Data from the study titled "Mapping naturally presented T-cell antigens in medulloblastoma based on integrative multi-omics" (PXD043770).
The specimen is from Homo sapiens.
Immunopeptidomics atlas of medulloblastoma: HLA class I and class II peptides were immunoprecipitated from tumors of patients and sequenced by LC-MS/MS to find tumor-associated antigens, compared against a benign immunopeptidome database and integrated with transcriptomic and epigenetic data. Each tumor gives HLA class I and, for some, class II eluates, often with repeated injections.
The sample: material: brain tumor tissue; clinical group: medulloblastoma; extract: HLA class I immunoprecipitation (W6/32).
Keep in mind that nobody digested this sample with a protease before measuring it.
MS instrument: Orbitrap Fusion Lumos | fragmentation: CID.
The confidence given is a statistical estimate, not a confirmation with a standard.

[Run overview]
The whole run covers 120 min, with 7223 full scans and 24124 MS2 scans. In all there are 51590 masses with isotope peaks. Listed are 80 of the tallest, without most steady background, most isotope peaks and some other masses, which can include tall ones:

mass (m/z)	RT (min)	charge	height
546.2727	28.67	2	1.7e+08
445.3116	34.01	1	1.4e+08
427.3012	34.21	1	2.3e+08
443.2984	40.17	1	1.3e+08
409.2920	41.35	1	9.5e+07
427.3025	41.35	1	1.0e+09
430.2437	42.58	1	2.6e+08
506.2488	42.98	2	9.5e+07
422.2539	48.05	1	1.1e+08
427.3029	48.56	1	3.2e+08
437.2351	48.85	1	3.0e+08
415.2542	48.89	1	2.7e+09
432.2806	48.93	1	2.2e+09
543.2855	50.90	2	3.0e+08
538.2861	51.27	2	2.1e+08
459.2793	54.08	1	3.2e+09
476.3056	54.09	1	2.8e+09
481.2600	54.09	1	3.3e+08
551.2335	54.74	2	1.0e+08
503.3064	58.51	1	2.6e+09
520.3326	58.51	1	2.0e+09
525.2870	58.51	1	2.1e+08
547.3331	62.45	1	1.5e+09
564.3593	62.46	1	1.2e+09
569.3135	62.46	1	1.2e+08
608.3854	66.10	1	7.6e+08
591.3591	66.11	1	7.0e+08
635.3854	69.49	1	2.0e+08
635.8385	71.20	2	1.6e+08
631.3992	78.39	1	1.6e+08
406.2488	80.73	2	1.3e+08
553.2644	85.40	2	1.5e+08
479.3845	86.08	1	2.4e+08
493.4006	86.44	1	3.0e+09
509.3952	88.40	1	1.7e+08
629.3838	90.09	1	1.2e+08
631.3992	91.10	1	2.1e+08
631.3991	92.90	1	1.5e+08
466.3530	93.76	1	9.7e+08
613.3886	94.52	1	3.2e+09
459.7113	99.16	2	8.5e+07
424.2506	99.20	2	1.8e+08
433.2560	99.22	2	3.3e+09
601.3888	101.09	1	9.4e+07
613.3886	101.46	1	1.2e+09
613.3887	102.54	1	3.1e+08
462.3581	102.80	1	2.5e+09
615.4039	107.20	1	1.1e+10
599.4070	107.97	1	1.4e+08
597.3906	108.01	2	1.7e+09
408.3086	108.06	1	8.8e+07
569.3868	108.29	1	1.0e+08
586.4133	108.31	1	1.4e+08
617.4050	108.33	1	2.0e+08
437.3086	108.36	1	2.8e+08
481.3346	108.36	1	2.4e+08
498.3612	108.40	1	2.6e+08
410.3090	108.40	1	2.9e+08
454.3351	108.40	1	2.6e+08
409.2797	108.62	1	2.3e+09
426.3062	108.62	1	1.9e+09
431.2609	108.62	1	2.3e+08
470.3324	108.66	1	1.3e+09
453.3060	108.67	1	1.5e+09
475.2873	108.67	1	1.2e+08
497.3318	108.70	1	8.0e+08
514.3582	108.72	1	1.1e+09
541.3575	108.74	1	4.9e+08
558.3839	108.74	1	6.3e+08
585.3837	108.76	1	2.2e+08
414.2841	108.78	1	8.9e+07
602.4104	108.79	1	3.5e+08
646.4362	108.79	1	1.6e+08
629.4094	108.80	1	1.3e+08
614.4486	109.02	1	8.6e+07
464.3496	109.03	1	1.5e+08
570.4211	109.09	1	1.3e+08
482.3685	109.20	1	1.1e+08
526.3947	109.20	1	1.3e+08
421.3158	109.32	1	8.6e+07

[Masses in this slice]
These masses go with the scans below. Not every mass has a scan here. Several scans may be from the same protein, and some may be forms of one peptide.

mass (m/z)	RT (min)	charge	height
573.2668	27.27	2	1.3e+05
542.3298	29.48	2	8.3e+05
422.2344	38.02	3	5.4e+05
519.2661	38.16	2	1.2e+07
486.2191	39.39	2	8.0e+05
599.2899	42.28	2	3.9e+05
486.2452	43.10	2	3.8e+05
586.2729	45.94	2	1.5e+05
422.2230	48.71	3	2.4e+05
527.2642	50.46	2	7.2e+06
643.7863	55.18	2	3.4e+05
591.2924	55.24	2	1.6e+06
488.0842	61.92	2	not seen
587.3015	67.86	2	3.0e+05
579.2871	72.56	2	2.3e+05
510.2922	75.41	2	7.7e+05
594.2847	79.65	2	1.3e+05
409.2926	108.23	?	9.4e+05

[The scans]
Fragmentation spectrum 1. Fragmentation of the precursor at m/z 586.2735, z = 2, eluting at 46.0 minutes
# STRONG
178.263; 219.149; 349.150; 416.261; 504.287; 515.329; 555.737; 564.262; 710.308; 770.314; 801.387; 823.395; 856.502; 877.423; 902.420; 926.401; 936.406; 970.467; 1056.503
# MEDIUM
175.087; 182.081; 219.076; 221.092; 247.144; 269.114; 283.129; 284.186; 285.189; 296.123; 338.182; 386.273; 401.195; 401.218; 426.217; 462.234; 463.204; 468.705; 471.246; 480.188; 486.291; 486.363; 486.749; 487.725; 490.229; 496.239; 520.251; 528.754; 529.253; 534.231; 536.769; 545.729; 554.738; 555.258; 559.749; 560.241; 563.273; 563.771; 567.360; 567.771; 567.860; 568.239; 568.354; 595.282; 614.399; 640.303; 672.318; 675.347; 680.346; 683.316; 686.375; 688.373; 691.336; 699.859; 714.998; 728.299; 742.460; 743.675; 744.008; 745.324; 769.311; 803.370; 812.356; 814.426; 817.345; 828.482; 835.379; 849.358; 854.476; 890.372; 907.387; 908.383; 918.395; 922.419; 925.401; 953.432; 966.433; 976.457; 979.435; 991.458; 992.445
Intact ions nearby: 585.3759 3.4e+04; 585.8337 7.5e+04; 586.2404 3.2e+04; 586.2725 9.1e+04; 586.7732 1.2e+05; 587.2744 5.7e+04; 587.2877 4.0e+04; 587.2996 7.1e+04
Fragment annotation:
338.182 y2+
595.282 y4+
710.308 y5+
823.395 y6+
970.467 y7+
529.253 y8++
349.150 b3+
462.234 b4+
953.432 y7-NH3+
520.251 y8-H2O++
560.241 b5-NH3+
817.345 b7-NH3+
Rank 1: NSFLDQEYR (very high)

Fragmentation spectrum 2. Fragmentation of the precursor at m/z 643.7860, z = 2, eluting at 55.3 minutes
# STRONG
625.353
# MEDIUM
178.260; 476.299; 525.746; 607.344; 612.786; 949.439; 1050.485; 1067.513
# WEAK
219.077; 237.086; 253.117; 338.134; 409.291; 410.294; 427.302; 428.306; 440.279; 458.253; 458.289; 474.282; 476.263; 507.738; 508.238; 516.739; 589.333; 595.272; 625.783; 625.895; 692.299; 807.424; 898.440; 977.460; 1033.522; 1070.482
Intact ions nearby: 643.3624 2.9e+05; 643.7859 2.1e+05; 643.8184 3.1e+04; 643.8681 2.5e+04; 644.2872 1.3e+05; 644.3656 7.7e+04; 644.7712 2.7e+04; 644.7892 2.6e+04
Fragment annotation: no ion series assigned
Rank 1: not identified

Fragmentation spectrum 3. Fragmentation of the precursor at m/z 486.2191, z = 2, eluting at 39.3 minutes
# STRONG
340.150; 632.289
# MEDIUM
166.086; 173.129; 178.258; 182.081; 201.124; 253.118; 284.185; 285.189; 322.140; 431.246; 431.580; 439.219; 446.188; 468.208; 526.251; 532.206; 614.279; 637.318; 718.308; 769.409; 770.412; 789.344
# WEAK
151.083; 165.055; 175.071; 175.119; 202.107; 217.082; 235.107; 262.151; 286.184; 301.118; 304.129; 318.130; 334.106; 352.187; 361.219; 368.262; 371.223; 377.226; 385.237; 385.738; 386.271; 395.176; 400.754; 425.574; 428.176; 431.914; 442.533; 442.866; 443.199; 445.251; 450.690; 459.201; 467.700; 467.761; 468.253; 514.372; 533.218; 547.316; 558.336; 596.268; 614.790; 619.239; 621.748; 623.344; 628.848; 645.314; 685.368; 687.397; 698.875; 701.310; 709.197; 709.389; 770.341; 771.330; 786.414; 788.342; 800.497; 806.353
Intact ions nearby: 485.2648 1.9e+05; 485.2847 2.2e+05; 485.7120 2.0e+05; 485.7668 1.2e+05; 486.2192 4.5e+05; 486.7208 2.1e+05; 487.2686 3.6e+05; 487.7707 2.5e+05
Fragment annotation:
166.086 y1+
253.118 y2+
340.150 y3+
439.219 y4+
526.251 y5+
217.082 b2+
318.130 b3+
446.188 b4+
533.218 b5+
632.289 b6+
806.353 b8+
235.107 y2-H2O+
322.140 y3-H2O+
428.176 b4-H2O+
614.279 b6-H2O+
701.310 b7-H2O+
788.342 b8-H2O+
175.071 int SS
Rank 1: SETQSVSSF (very high)

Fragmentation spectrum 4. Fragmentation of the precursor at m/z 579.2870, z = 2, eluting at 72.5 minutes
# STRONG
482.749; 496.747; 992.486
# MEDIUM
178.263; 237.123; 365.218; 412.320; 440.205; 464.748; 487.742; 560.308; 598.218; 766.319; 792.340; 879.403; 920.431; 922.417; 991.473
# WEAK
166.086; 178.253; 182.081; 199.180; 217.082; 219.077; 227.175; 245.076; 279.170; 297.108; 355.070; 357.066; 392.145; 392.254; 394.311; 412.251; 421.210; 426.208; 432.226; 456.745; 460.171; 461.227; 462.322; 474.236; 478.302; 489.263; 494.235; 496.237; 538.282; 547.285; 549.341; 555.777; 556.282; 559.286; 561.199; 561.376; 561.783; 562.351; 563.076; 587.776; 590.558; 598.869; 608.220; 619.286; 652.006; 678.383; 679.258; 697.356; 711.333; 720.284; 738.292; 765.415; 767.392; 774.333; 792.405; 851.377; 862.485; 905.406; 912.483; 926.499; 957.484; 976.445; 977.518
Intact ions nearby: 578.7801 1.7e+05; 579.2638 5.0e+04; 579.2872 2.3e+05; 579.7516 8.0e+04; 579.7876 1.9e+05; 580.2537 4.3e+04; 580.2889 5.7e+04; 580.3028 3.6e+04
Fragment annotation:
166.086 y1+
279.170 y2+
392.254 y3+
957.484 y7+
619.286 b5+
766.319 b6+
879.403 b7+
440.205 b7++
992.486 b8+
496.747 b8++
487.742 b8-H2O++
547.285 parent-CH4SO++
Rank 1: AEDRFM(ox)LLF (very high)
Likely also present: DEFSEAIKAF/2 at m/z 578.78, with y2+ 237.123, b2+ 245.076, y3+ 365.218, b3+ 392.145, y4+ 478.302, y5+ 549.341, b5+ 608.220, y6+ 678.383, b6+ 679.258, y7+ 765.415, b7+ 792.340, y8+ 912.483, b8+ 920.431, b9+ 991.473

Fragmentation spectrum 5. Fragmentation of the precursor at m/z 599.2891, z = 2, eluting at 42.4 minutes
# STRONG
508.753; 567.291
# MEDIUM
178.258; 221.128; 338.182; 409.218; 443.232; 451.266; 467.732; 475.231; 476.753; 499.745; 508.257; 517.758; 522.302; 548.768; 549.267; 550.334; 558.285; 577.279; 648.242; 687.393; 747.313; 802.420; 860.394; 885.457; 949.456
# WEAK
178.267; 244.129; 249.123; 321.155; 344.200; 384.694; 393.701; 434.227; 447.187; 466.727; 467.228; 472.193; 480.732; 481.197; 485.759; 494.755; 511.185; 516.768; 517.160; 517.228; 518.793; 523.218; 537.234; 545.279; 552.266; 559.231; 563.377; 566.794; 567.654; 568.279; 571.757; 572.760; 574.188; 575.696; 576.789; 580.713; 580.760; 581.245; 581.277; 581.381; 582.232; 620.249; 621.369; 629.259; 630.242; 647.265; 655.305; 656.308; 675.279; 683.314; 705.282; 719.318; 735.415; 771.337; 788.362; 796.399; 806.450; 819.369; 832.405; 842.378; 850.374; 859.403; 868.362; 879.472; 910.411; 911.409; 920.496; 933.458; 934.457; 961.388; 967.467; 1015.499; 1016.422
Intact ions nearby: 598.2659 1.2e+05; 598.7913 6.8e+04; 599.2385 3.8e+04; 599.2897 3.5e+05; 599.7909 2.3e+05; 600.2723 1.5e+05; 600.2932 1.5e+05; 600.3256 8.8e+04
Fragment annotation:
338.182 y2+
451.266 y3+
550.334 y4+
687.393 y5+
344.200 y5++
802.420 y6+
949.456 y7+
475.231 y7++
548.768 y8++
249.123 b2+
511.185 b4+
648.242 b5+
747.313 b6+
860.394 b7+
508.753 b8++
321.155 y2-NH3+
885.457 y7-CH4SO+
443.232 y7-CH4SO++
516.768 y8-CH4SO++
447.187 b4-CH4SO+
683.314 b6-CH4SO+
796.399 b7-CH4SO+
842.378 b7-H2O+
499.745 b8-H2O++
221.128 a2+
620.249 a5+
719.318 a6+
832.405 a7+
567.291 parent-CH4SO++
549.267 y8++ isotope
Rank 1: TFM(ox)DHVLRY (very high)

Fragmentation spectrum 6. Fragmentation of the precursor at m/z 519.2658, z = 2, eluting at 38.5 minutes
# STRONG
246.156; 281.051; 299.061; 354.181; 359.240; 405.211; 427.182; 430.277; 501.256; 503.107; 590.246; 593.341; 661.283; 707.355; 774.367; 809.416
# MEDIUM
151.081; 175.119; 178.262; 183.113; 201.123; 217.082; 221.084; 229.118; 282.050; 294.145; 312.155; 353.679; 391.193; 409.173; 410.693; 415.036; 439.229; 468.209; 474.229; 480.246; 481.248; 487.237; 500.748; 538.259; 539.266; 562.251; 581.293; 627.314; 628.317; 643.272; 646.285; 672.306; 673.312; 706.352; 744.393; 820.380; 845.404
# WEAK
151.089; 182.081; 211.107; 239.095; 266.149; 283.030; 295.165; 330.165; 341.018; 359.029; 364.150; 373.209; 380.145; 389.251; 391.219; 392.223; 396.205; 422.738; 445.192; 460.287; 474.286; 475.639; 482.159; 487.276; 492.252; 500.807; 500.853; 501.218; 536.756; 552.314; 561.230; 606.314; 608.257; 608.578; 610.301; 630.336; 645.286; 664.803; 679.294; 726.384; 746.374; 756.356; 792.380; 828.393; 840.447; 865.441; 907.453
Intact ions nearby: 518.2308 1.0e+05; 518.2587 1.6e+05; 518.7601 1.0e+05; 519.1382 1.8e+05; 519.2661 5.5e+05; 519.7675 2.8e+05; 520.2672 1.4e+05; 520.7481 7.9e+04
Fragment annotation:
175.119 y1+
246.156 y2+
359.240 y3+
430.277 y4+
593.341 y5+
809.416 y7+
405.211 y7++
229.118 b2+
330.165 b3+
445.192 b4+
608.257 b5+
679.294 b6+
792.380 b7+
396.205 y7-H2O++
211.107 b2-H2O+
312.155 b3-H2O+
427.182 b4-H2O+
590.246 b5-H2O+
661.283 b6-H2O+
774.367 b7-H2O+
845.404 b8-H2O+
201.123 a2+
217.082 int TD
380.145 int TDY
Rank 1: EVTDYAIAR (very high)

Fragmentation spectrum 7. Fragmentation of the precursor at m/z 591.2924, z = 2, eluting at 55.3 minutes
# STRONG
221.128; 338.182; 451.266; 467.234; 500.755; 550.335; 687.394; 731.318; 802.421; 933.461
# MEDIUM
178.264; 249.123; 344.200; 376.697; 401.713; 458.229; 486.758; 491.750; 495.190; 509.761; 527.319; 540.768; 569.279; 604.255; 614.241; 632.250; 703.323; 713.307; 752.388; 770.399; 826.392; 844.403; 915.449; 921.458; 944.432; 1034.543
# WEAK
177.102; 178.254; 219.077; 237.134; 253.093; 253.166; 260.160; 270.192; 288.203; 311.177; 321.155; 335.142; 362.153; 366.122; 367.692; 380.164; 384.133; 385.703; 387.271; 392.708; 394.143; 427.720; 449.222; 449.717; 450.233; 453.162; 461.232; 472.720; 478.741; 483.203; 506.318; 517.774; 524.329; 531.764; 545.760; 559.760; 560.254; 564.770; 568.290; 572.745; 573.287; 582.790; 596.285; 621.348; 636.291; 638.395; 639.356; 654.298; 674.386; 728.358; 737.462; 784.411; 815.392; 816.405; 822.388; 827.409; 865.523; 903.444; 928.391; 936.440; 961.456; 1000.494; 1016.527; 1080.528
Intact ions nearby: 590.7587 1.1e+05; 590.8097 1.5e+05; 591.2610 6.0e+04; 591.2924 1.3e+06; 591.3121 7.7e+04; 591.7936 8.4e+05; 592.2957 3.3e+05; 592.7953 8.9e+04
Against scan 5, this peptide measures about 15.99 Da lighter. Recurring here: scan 5's b2+, y2+, y3+, y4+, y5+, y5++ and y6+. Shifted by that mass, divided by the ion's charge: scan 5's b4+ to 495.190, b5+ to 632.250, b6+ to 731.318, b7+ to 844.403, b8++ to 500.755.
Fragment annotation:
338.182 y2+
451.266 y3+
550.335 y4+
687.394 y5+
344.200 y5++
802.421 y6+
401.713 y6++
933.461 y7+
467.234 y7++
1080.528 y8+
540.768 y8++
249.123 b2+
380.164 b3+
495.190 b4+
632.250 b5+
731.318 b6+
844.403 b7+
1000.494 b8+
500.755 b8++
321.155 y2-NH3+
784.411 y6-H2O+
392.708 y6-H2O++
915.449 y7-H2O+
458.229 y7-H2O++
531.764 y8-H2O++
362.153 b3-H2O+
614.241 b5-H2O+
713.307 b6-H2O+
826.392 b7-H2O+
491.750 b8-H2O++
221.128 a2+
604.255 a5+
703.323 a6+
816.405 a7+
237.134 int HV
253.093 int DH
270.192 int LR
384.133 int MDH
394.143 int FMD
483.203 int MDHV
506.318 int HVLR
Rank 1: TFMDHVLRY (very high)

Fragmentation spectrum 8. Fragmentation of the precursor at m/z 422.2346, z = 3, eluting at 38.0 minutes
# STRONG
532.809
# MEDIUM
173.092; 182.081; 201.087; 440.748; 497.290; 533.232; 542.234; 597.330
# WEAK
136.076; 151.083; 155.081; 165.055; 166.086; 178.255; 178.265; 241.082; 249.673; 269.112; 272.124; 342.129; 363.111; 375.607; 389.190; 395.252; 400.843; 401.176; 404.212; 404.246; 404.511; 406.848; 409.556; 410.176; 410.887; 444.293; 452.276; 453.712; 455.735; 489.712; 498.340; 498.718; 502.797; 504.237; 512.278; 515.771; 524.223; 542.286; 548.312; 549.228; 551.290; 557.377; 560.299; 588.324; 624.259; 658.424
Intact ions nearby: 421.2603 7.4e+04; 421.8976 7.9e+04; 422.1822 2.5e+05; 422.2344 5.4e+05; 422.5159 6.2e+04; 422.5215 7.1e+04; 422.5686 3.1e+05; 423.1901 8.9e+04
Fragment annotation:
182.081 y1+
440.748 y7++
497.290 y8++
532.809 y9++
597.330 y10++
201.087 b2+
272.124 b3+
588.324 y10-H2O++
173.092 a2+
136.076 immonium Y
Rank 1: AEAITLAERKY (very high)

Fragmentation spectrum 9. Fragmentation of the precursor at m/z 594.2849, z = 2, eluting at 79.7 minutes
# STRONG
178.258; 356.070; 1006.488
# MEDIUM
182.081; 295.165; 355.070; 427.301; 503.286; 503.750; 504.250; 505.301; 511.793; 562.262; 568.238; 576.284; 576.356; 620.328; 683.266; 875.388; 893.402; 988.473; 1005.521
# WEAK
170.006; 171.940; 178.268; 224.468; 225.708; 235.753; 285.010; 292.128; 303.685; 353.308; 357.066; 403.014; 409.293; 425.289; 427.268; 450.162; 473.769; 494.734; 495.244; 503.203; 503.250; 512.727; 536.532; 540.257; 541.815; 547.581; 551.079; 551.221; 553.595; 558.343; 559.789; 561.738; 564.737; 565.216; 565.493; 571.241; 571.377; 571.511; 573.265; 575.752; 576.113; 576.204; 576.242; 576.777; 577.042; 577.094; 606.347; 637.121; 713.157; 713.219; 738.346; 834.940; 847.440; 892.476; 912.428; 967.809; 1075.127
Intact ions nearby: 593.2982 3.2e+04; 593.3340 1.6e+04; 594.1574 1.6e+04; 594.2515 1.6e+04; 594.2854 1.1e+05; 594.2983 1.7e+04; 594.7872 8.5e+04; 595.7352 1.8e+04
Fragment annotation:
182.081 y1+
295.165 y2+
505.301 y4+
620.328 y5+
568.238 b4+
683.266 b5+
893.402 b7+
1006.488 b8+
875.388 b7-H2O+
988.473 b8-H2O+
292.128 int YQ
Rank 1: EFYQDPLLY (very high)

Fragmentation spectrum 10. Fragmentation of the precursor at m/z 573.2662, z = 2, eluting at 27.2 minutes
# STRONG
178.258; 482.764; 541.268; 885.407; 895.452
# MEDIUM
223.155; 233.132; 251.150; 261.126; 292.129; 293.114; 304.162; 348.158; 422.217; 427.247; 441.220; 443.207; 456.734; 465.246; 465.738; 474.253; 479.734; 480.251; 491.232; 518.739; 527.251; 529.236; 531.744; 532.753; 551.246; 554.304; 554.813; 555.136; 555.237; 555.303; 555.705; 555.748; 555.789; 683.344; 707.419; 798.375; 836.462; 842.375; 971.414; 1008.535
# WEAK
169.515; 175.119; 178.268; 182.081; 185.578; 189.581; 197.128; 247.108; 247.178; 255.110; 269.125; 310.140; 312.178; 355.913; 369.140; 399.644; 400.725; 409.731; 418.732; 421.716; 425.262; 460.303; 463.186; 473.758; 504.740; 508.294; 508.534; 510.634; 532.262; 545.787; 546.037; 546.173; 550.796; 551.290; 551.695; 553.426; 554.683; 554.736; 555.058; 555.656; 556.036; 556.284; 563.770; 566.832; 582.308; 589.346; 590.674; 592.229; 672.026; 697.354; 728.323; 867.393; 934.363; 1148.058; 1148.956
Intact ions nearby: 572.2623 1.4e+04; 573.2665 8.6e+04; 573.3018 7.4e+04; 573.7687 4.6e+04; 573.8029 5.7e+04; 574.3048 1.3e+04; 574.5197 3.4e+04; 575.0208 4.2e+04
Fragment annotation:
175.119 y1+
304.162 y2+
441.220 y3+
554.304 y4+
683.344 y5+
798.375 y6+
885.407 y7+
443.207 y7++
261.126 b2+
348.158 b3+
463.186 b4+
592.229 b5+
842.375 b7+
971.414 b8+
867.393 y7-H2O+
491.232 y8-NH3++
197.128 b2-CH4SO+
233.132 a2+
541.268 parent-CH4SO++
Rank 1: M(ox)ISDEIHER (very high)
Likely also present: HIKVTQEQY/2 at m/z 573.30, with y1+ 182.081, b2+ 251.150, y2+ 310.140, b6+ 707.419, b7+ 836.462, y7+ 895.452, y8+ 1008.535

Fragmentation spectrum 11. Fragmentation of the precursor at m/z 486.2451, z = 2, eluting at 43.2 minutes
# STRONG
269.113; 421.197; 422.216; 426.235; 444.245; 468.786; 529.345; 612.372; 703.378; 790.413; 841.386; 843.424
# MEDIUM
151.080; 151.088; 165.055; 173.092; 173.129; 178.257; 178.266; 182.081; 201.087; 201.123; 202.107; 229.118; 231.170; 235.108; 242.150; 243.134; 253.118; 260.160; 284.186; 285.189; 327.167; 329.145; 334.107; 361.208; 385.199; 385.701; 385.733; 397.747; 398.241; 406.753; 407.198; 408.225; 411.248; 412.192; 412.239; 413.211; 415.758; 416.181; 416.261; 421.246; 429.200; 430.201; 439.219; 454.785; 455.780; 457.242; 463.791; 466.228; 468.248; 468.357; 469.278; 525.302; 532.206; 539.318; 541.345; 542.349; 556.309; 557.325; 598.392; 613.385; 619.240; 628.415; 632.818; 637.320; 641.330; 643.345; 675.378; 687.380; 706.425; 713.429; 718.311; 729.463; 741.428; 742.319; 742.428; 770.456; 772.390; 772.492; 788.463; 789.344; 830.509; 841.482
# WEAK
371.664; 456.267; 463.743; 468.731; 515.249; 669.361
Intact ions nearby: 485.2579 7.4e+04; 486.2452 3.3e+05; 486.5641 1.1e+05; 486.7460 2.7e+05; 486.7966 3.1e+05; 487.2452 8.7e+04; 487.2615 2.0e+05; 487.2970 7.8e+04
Fragment annotation:
182.081 y1+
269.113 y2+
416.181 y3+
515.249 y4+
643.345 y5+
772.390 y6+
843.424 y7+
422.216 y7++
329.145 b4+
457.242 b5+
556.309 b6+
703.378 b7+
790.413 b8+
413.211 y7-H2O++
675.378 a7+
Rank 1: GAAEKVFSY (very high)
Likely also present: GEM(ox)PTSVAY/2 at m/z 485.71, with y2+ 253.118, b3+ 334.107, y4+ 439.219, b5+ 532.206, b6+ 619.240, y6+ 637.320, b7+ 718.311, b8+ 789.344

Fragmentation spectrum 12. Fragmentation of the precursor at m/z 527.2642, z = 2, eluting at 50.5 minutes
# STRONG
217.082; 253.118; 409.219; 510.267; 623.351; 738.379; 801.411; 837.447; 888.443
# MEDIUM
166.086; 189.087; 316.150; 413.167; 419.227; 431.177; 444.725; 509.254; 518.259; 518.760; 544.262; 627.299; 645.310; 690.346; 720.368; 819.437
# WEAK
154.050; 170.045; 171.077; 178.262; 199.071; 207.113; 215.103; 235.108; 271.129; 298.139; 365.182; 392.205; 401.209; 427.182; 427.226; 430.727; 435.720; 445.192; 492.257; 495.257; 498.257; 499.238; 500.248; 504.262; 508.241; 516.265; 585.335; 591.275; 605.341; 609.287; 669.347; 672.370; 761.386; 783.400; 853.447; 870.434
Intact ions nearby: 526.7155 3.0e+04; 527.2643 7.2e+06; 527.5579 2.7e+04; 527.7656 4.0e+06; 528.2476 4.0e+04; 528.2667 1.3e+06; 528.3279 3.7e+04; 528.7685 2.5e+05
Fragment annotation:
166.086 y1+
253.118 y2+
409.219 y3+
510.267 y4+
623.351 y5+
738.379 y6+
837.447 y7+
419.227 y7++
217.082 b2+
316.150 b3+
431.177 b4+
544.262 b5+
645.310 b6+
801.411 b7+
401.209 b7++
888.443 b8+
444.725 b8++
235.108 y2-H2O+
492.257 y4-H2O+
605.341 y5-H2O+
720.368 y6-H2O+
819.437 y7-H2O+
199.071 b2-H2O+
298.139 b3-H2O+
413.167 b4-H2O+
627.299 b6-H2O+
783.400 b7-H2O+
392.205 b7-H2O++
870.434 b8-H2O+
435.720 b8-H2O++
189.087 a2+
516.265 a5+
518.259 parent-H2O++
215.103 int VD
Rank 1: SEVDLTRSF (very high)

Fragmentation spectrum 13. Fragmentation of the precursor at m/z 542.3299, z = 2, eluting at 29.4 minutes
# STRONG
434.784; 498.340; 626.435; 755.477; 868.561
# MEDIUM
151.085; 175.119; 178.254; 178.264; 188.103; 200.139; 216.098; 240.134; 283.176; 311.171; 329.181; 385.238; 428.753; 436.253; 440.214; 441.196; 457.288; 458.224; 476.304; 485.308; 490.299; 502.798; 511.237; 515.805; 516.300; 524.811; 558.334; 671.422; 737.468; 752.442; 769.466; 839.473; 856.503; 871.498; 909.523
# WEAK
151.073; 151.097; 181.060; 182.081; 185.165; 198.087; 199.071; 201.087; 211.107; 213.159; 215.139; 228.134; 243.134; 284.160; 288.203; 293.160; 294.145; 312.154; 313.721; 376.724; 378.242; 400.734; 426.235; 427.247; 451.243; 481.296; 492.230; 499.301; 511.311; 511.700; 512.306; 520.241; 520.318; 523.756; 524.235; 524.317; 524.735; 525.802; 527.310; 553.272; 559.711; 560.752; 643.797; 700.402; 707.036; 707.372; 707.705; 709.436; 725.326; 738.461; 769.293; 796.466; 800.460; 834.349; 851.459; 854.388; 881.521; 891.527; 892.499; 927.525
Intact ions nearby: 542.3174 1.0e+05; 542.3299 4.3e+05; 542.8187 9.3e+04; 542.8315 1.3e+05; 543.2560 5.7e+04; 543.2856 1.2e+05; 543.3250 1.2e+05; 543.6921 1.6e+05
Fragment annotation:
175.119 y1+
288.203 y2+
498.340 y4+
626.435 y5+
313.721 y5++
755.477 y6+
378.242 y6++
868.561 y7+
434.784 y7++
485.308 y8++
216.098 b2+
329.181 b3+
458.224 b4+
737.468 y6-H2O+
476.304 y8-H2O++
198.087 b2-H2O+
199.071 b2-NH3+
311.171 b3-H2O+
312.154 b3-NH3+
440.214 b4-H2O+
441.196 b4-NH3+
891.527 b8-H2O+
188.103 a2+
215.139 int TI
243.134 int IE
Rank 1: NTIEKPILR (very high)

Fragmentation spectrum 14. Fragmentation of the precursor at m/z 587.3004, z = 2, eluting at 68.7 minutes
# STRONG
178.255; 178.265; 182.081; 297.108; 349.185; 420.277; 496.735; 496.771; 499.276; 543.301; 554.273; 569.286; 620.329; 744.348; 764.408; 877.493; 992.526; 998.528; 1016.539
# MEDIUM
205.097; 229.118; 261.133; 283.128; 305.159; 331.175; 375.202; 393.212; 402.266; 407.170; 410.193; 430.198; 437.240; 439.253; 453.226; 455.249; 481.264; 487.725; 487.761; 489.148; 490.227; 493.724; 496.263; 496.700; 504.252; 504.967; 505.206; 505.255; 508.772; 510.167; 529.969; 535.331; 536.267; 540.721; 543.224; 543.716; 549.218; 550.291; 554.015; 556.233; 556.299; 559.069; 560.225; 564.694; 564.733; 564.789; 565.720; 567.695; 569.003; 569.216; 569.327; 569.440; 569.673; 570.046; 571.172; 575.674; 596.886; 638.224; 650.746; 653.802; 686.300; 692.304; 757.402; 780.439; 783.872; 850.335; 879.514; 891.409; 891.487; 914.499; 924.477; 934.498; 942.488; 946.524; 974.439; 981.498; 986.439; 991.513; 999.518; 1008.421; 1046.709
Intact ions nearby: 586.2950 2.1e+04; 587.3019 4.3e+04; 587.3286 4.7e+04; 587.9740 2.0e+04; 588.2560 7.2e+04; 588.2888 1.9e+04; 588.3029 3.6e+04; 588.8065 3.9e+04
Fragment annotation:
182.081 y1+
297.108 y2+
410.193 y3+
620.329 y5+
453.226 b4+
554.273 b5+
764.408 b7+
877.493 b8+
439.253 b8++
992.526 b9+
536.267 b5-H2O+
487.761 b9-H2O++
Rank 1: HFPATPLLDY (very high)

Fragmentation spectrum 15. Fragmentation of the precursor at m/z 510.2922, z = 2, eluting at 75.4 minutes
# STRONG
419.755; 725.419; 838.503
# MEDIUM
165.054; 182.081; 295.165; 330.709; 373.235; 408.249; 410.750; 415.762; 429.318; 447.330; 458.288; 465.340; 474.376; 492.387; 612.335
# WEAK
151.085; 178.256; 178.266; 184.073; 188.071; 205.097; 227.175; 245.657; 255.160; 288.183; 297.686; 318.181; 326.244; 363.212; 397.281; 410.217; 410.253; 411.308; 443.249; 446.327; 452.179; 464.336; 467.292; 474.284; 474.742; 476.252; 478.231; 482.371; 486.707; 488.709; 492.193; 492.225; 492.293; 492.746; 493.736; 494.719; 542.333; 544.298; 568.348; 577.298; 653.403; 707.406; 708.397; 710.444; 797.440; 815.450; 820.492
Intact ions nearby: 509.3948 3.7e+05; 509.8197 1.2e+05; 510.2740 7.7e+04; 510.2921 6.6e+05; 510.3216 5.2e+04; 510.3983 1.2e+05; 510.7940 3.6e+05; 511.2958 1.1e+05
Fragment annotation:
182.081 y1+
295.165 y2+
408.249 y3+
612.335 b6+
725.419 b7+
838.503 b8+
707.406 b7-H2O+
708.397 b7-NH3+
820.492 b8-H2O+
Rank 1: IDVQVGLLY (low) / LEGQIAILY (very low) / TPIKDGILY (very low) / LQAADILLY (very low)
More than one peptide fits the precursor and some of the fragments.
Likely also present: TEVITGTLW/2 at m/z 510.27, with y1+ 205.097, y2+ 318.181, b4+ 443.249, y4+ 476.252, b5+ 544.298, y5+ 577.298, b8+ 815.450

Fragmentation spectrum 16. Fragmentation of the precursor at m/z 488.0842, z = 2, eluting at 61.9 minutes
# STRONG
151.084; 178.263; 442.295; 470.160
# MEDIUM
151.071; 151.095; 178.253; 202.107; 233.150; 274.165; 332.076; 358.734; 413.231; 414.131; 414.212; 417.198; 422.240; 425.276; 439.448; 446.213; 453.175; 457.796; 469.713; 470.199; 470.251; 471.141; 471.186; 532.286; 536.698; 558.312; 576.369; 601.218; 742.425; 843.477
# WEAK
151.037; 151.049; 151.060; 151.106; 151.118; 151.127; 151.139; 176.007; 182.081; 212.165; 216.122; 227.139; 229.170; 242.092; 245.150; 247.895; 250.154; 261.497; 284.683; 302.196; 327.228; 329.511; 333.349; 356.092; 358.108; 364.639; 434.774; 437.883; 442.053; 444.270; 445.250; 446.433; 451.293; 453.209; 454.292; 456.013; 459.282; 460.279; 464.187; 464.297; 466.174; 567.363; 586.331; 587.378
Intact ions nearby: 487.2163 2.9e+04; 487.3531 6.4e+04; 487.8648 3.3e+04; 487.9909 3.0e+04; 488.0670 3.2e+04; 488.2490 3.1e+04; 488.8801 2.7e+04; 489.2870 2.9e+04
Fragment annotation: no ion series assigned
Rank 1: unknown

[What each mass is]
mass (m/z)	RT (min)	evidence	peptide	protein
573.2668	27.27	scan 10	M(ox)ISDEIHER	SH3BP5
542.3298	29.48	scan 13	NTIEKPILR	SENP7
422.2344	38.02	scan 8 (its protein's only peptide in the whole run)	AEAITLAERKY	GOLGA5 (rests on one peptide)
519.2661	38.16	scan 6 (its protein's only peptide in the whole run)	EVTDYAIAR	MCM6 (rests on one peptide)
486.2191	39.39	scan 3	SETQSVSSF	SH3BP5
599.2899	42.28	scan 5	TFM(ox)DHVLRY	ACLY
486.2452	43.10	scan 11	GAAEKVFSY	TAP2
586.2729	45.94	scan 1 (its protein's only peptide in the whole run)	NSFLDQEYR	CNKSR2 (rests on one peptide)
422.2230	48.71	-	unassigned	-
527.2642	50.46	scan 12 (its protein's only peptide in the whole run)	SEVDLTRSF	GMPR2 (rests on one peptide)
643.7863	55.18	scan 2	unassigned	-
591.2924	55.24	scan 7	TFMDHVLRY	ACLY
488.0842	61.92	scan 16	unassigned	-
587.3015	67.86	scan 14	HFPATPLLDY	ACLY
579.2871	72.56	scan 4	AEDRFM(ox)LLF	FMNL3
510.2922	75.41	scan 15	IDVQVGLLY (only a guess)	-
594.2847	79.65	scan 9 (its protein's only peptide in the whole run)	EFYQDPLLY	VPS13B (rests on one peptide)
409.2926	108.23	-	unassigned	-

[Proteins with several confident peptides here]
- Scans 3 and 10: 2 peptides of SH3 domain-binding protein 5 (SH3BP5, O60239). These scans cover residues 252-260 and 316-324 of its 455 residues.
- Scans 5, 7 and 14: 2 peptides of ATP-citrate synthase (ACLY, P53396). These scans cover residues 696-704 and 997-1006 of its 1101 residues.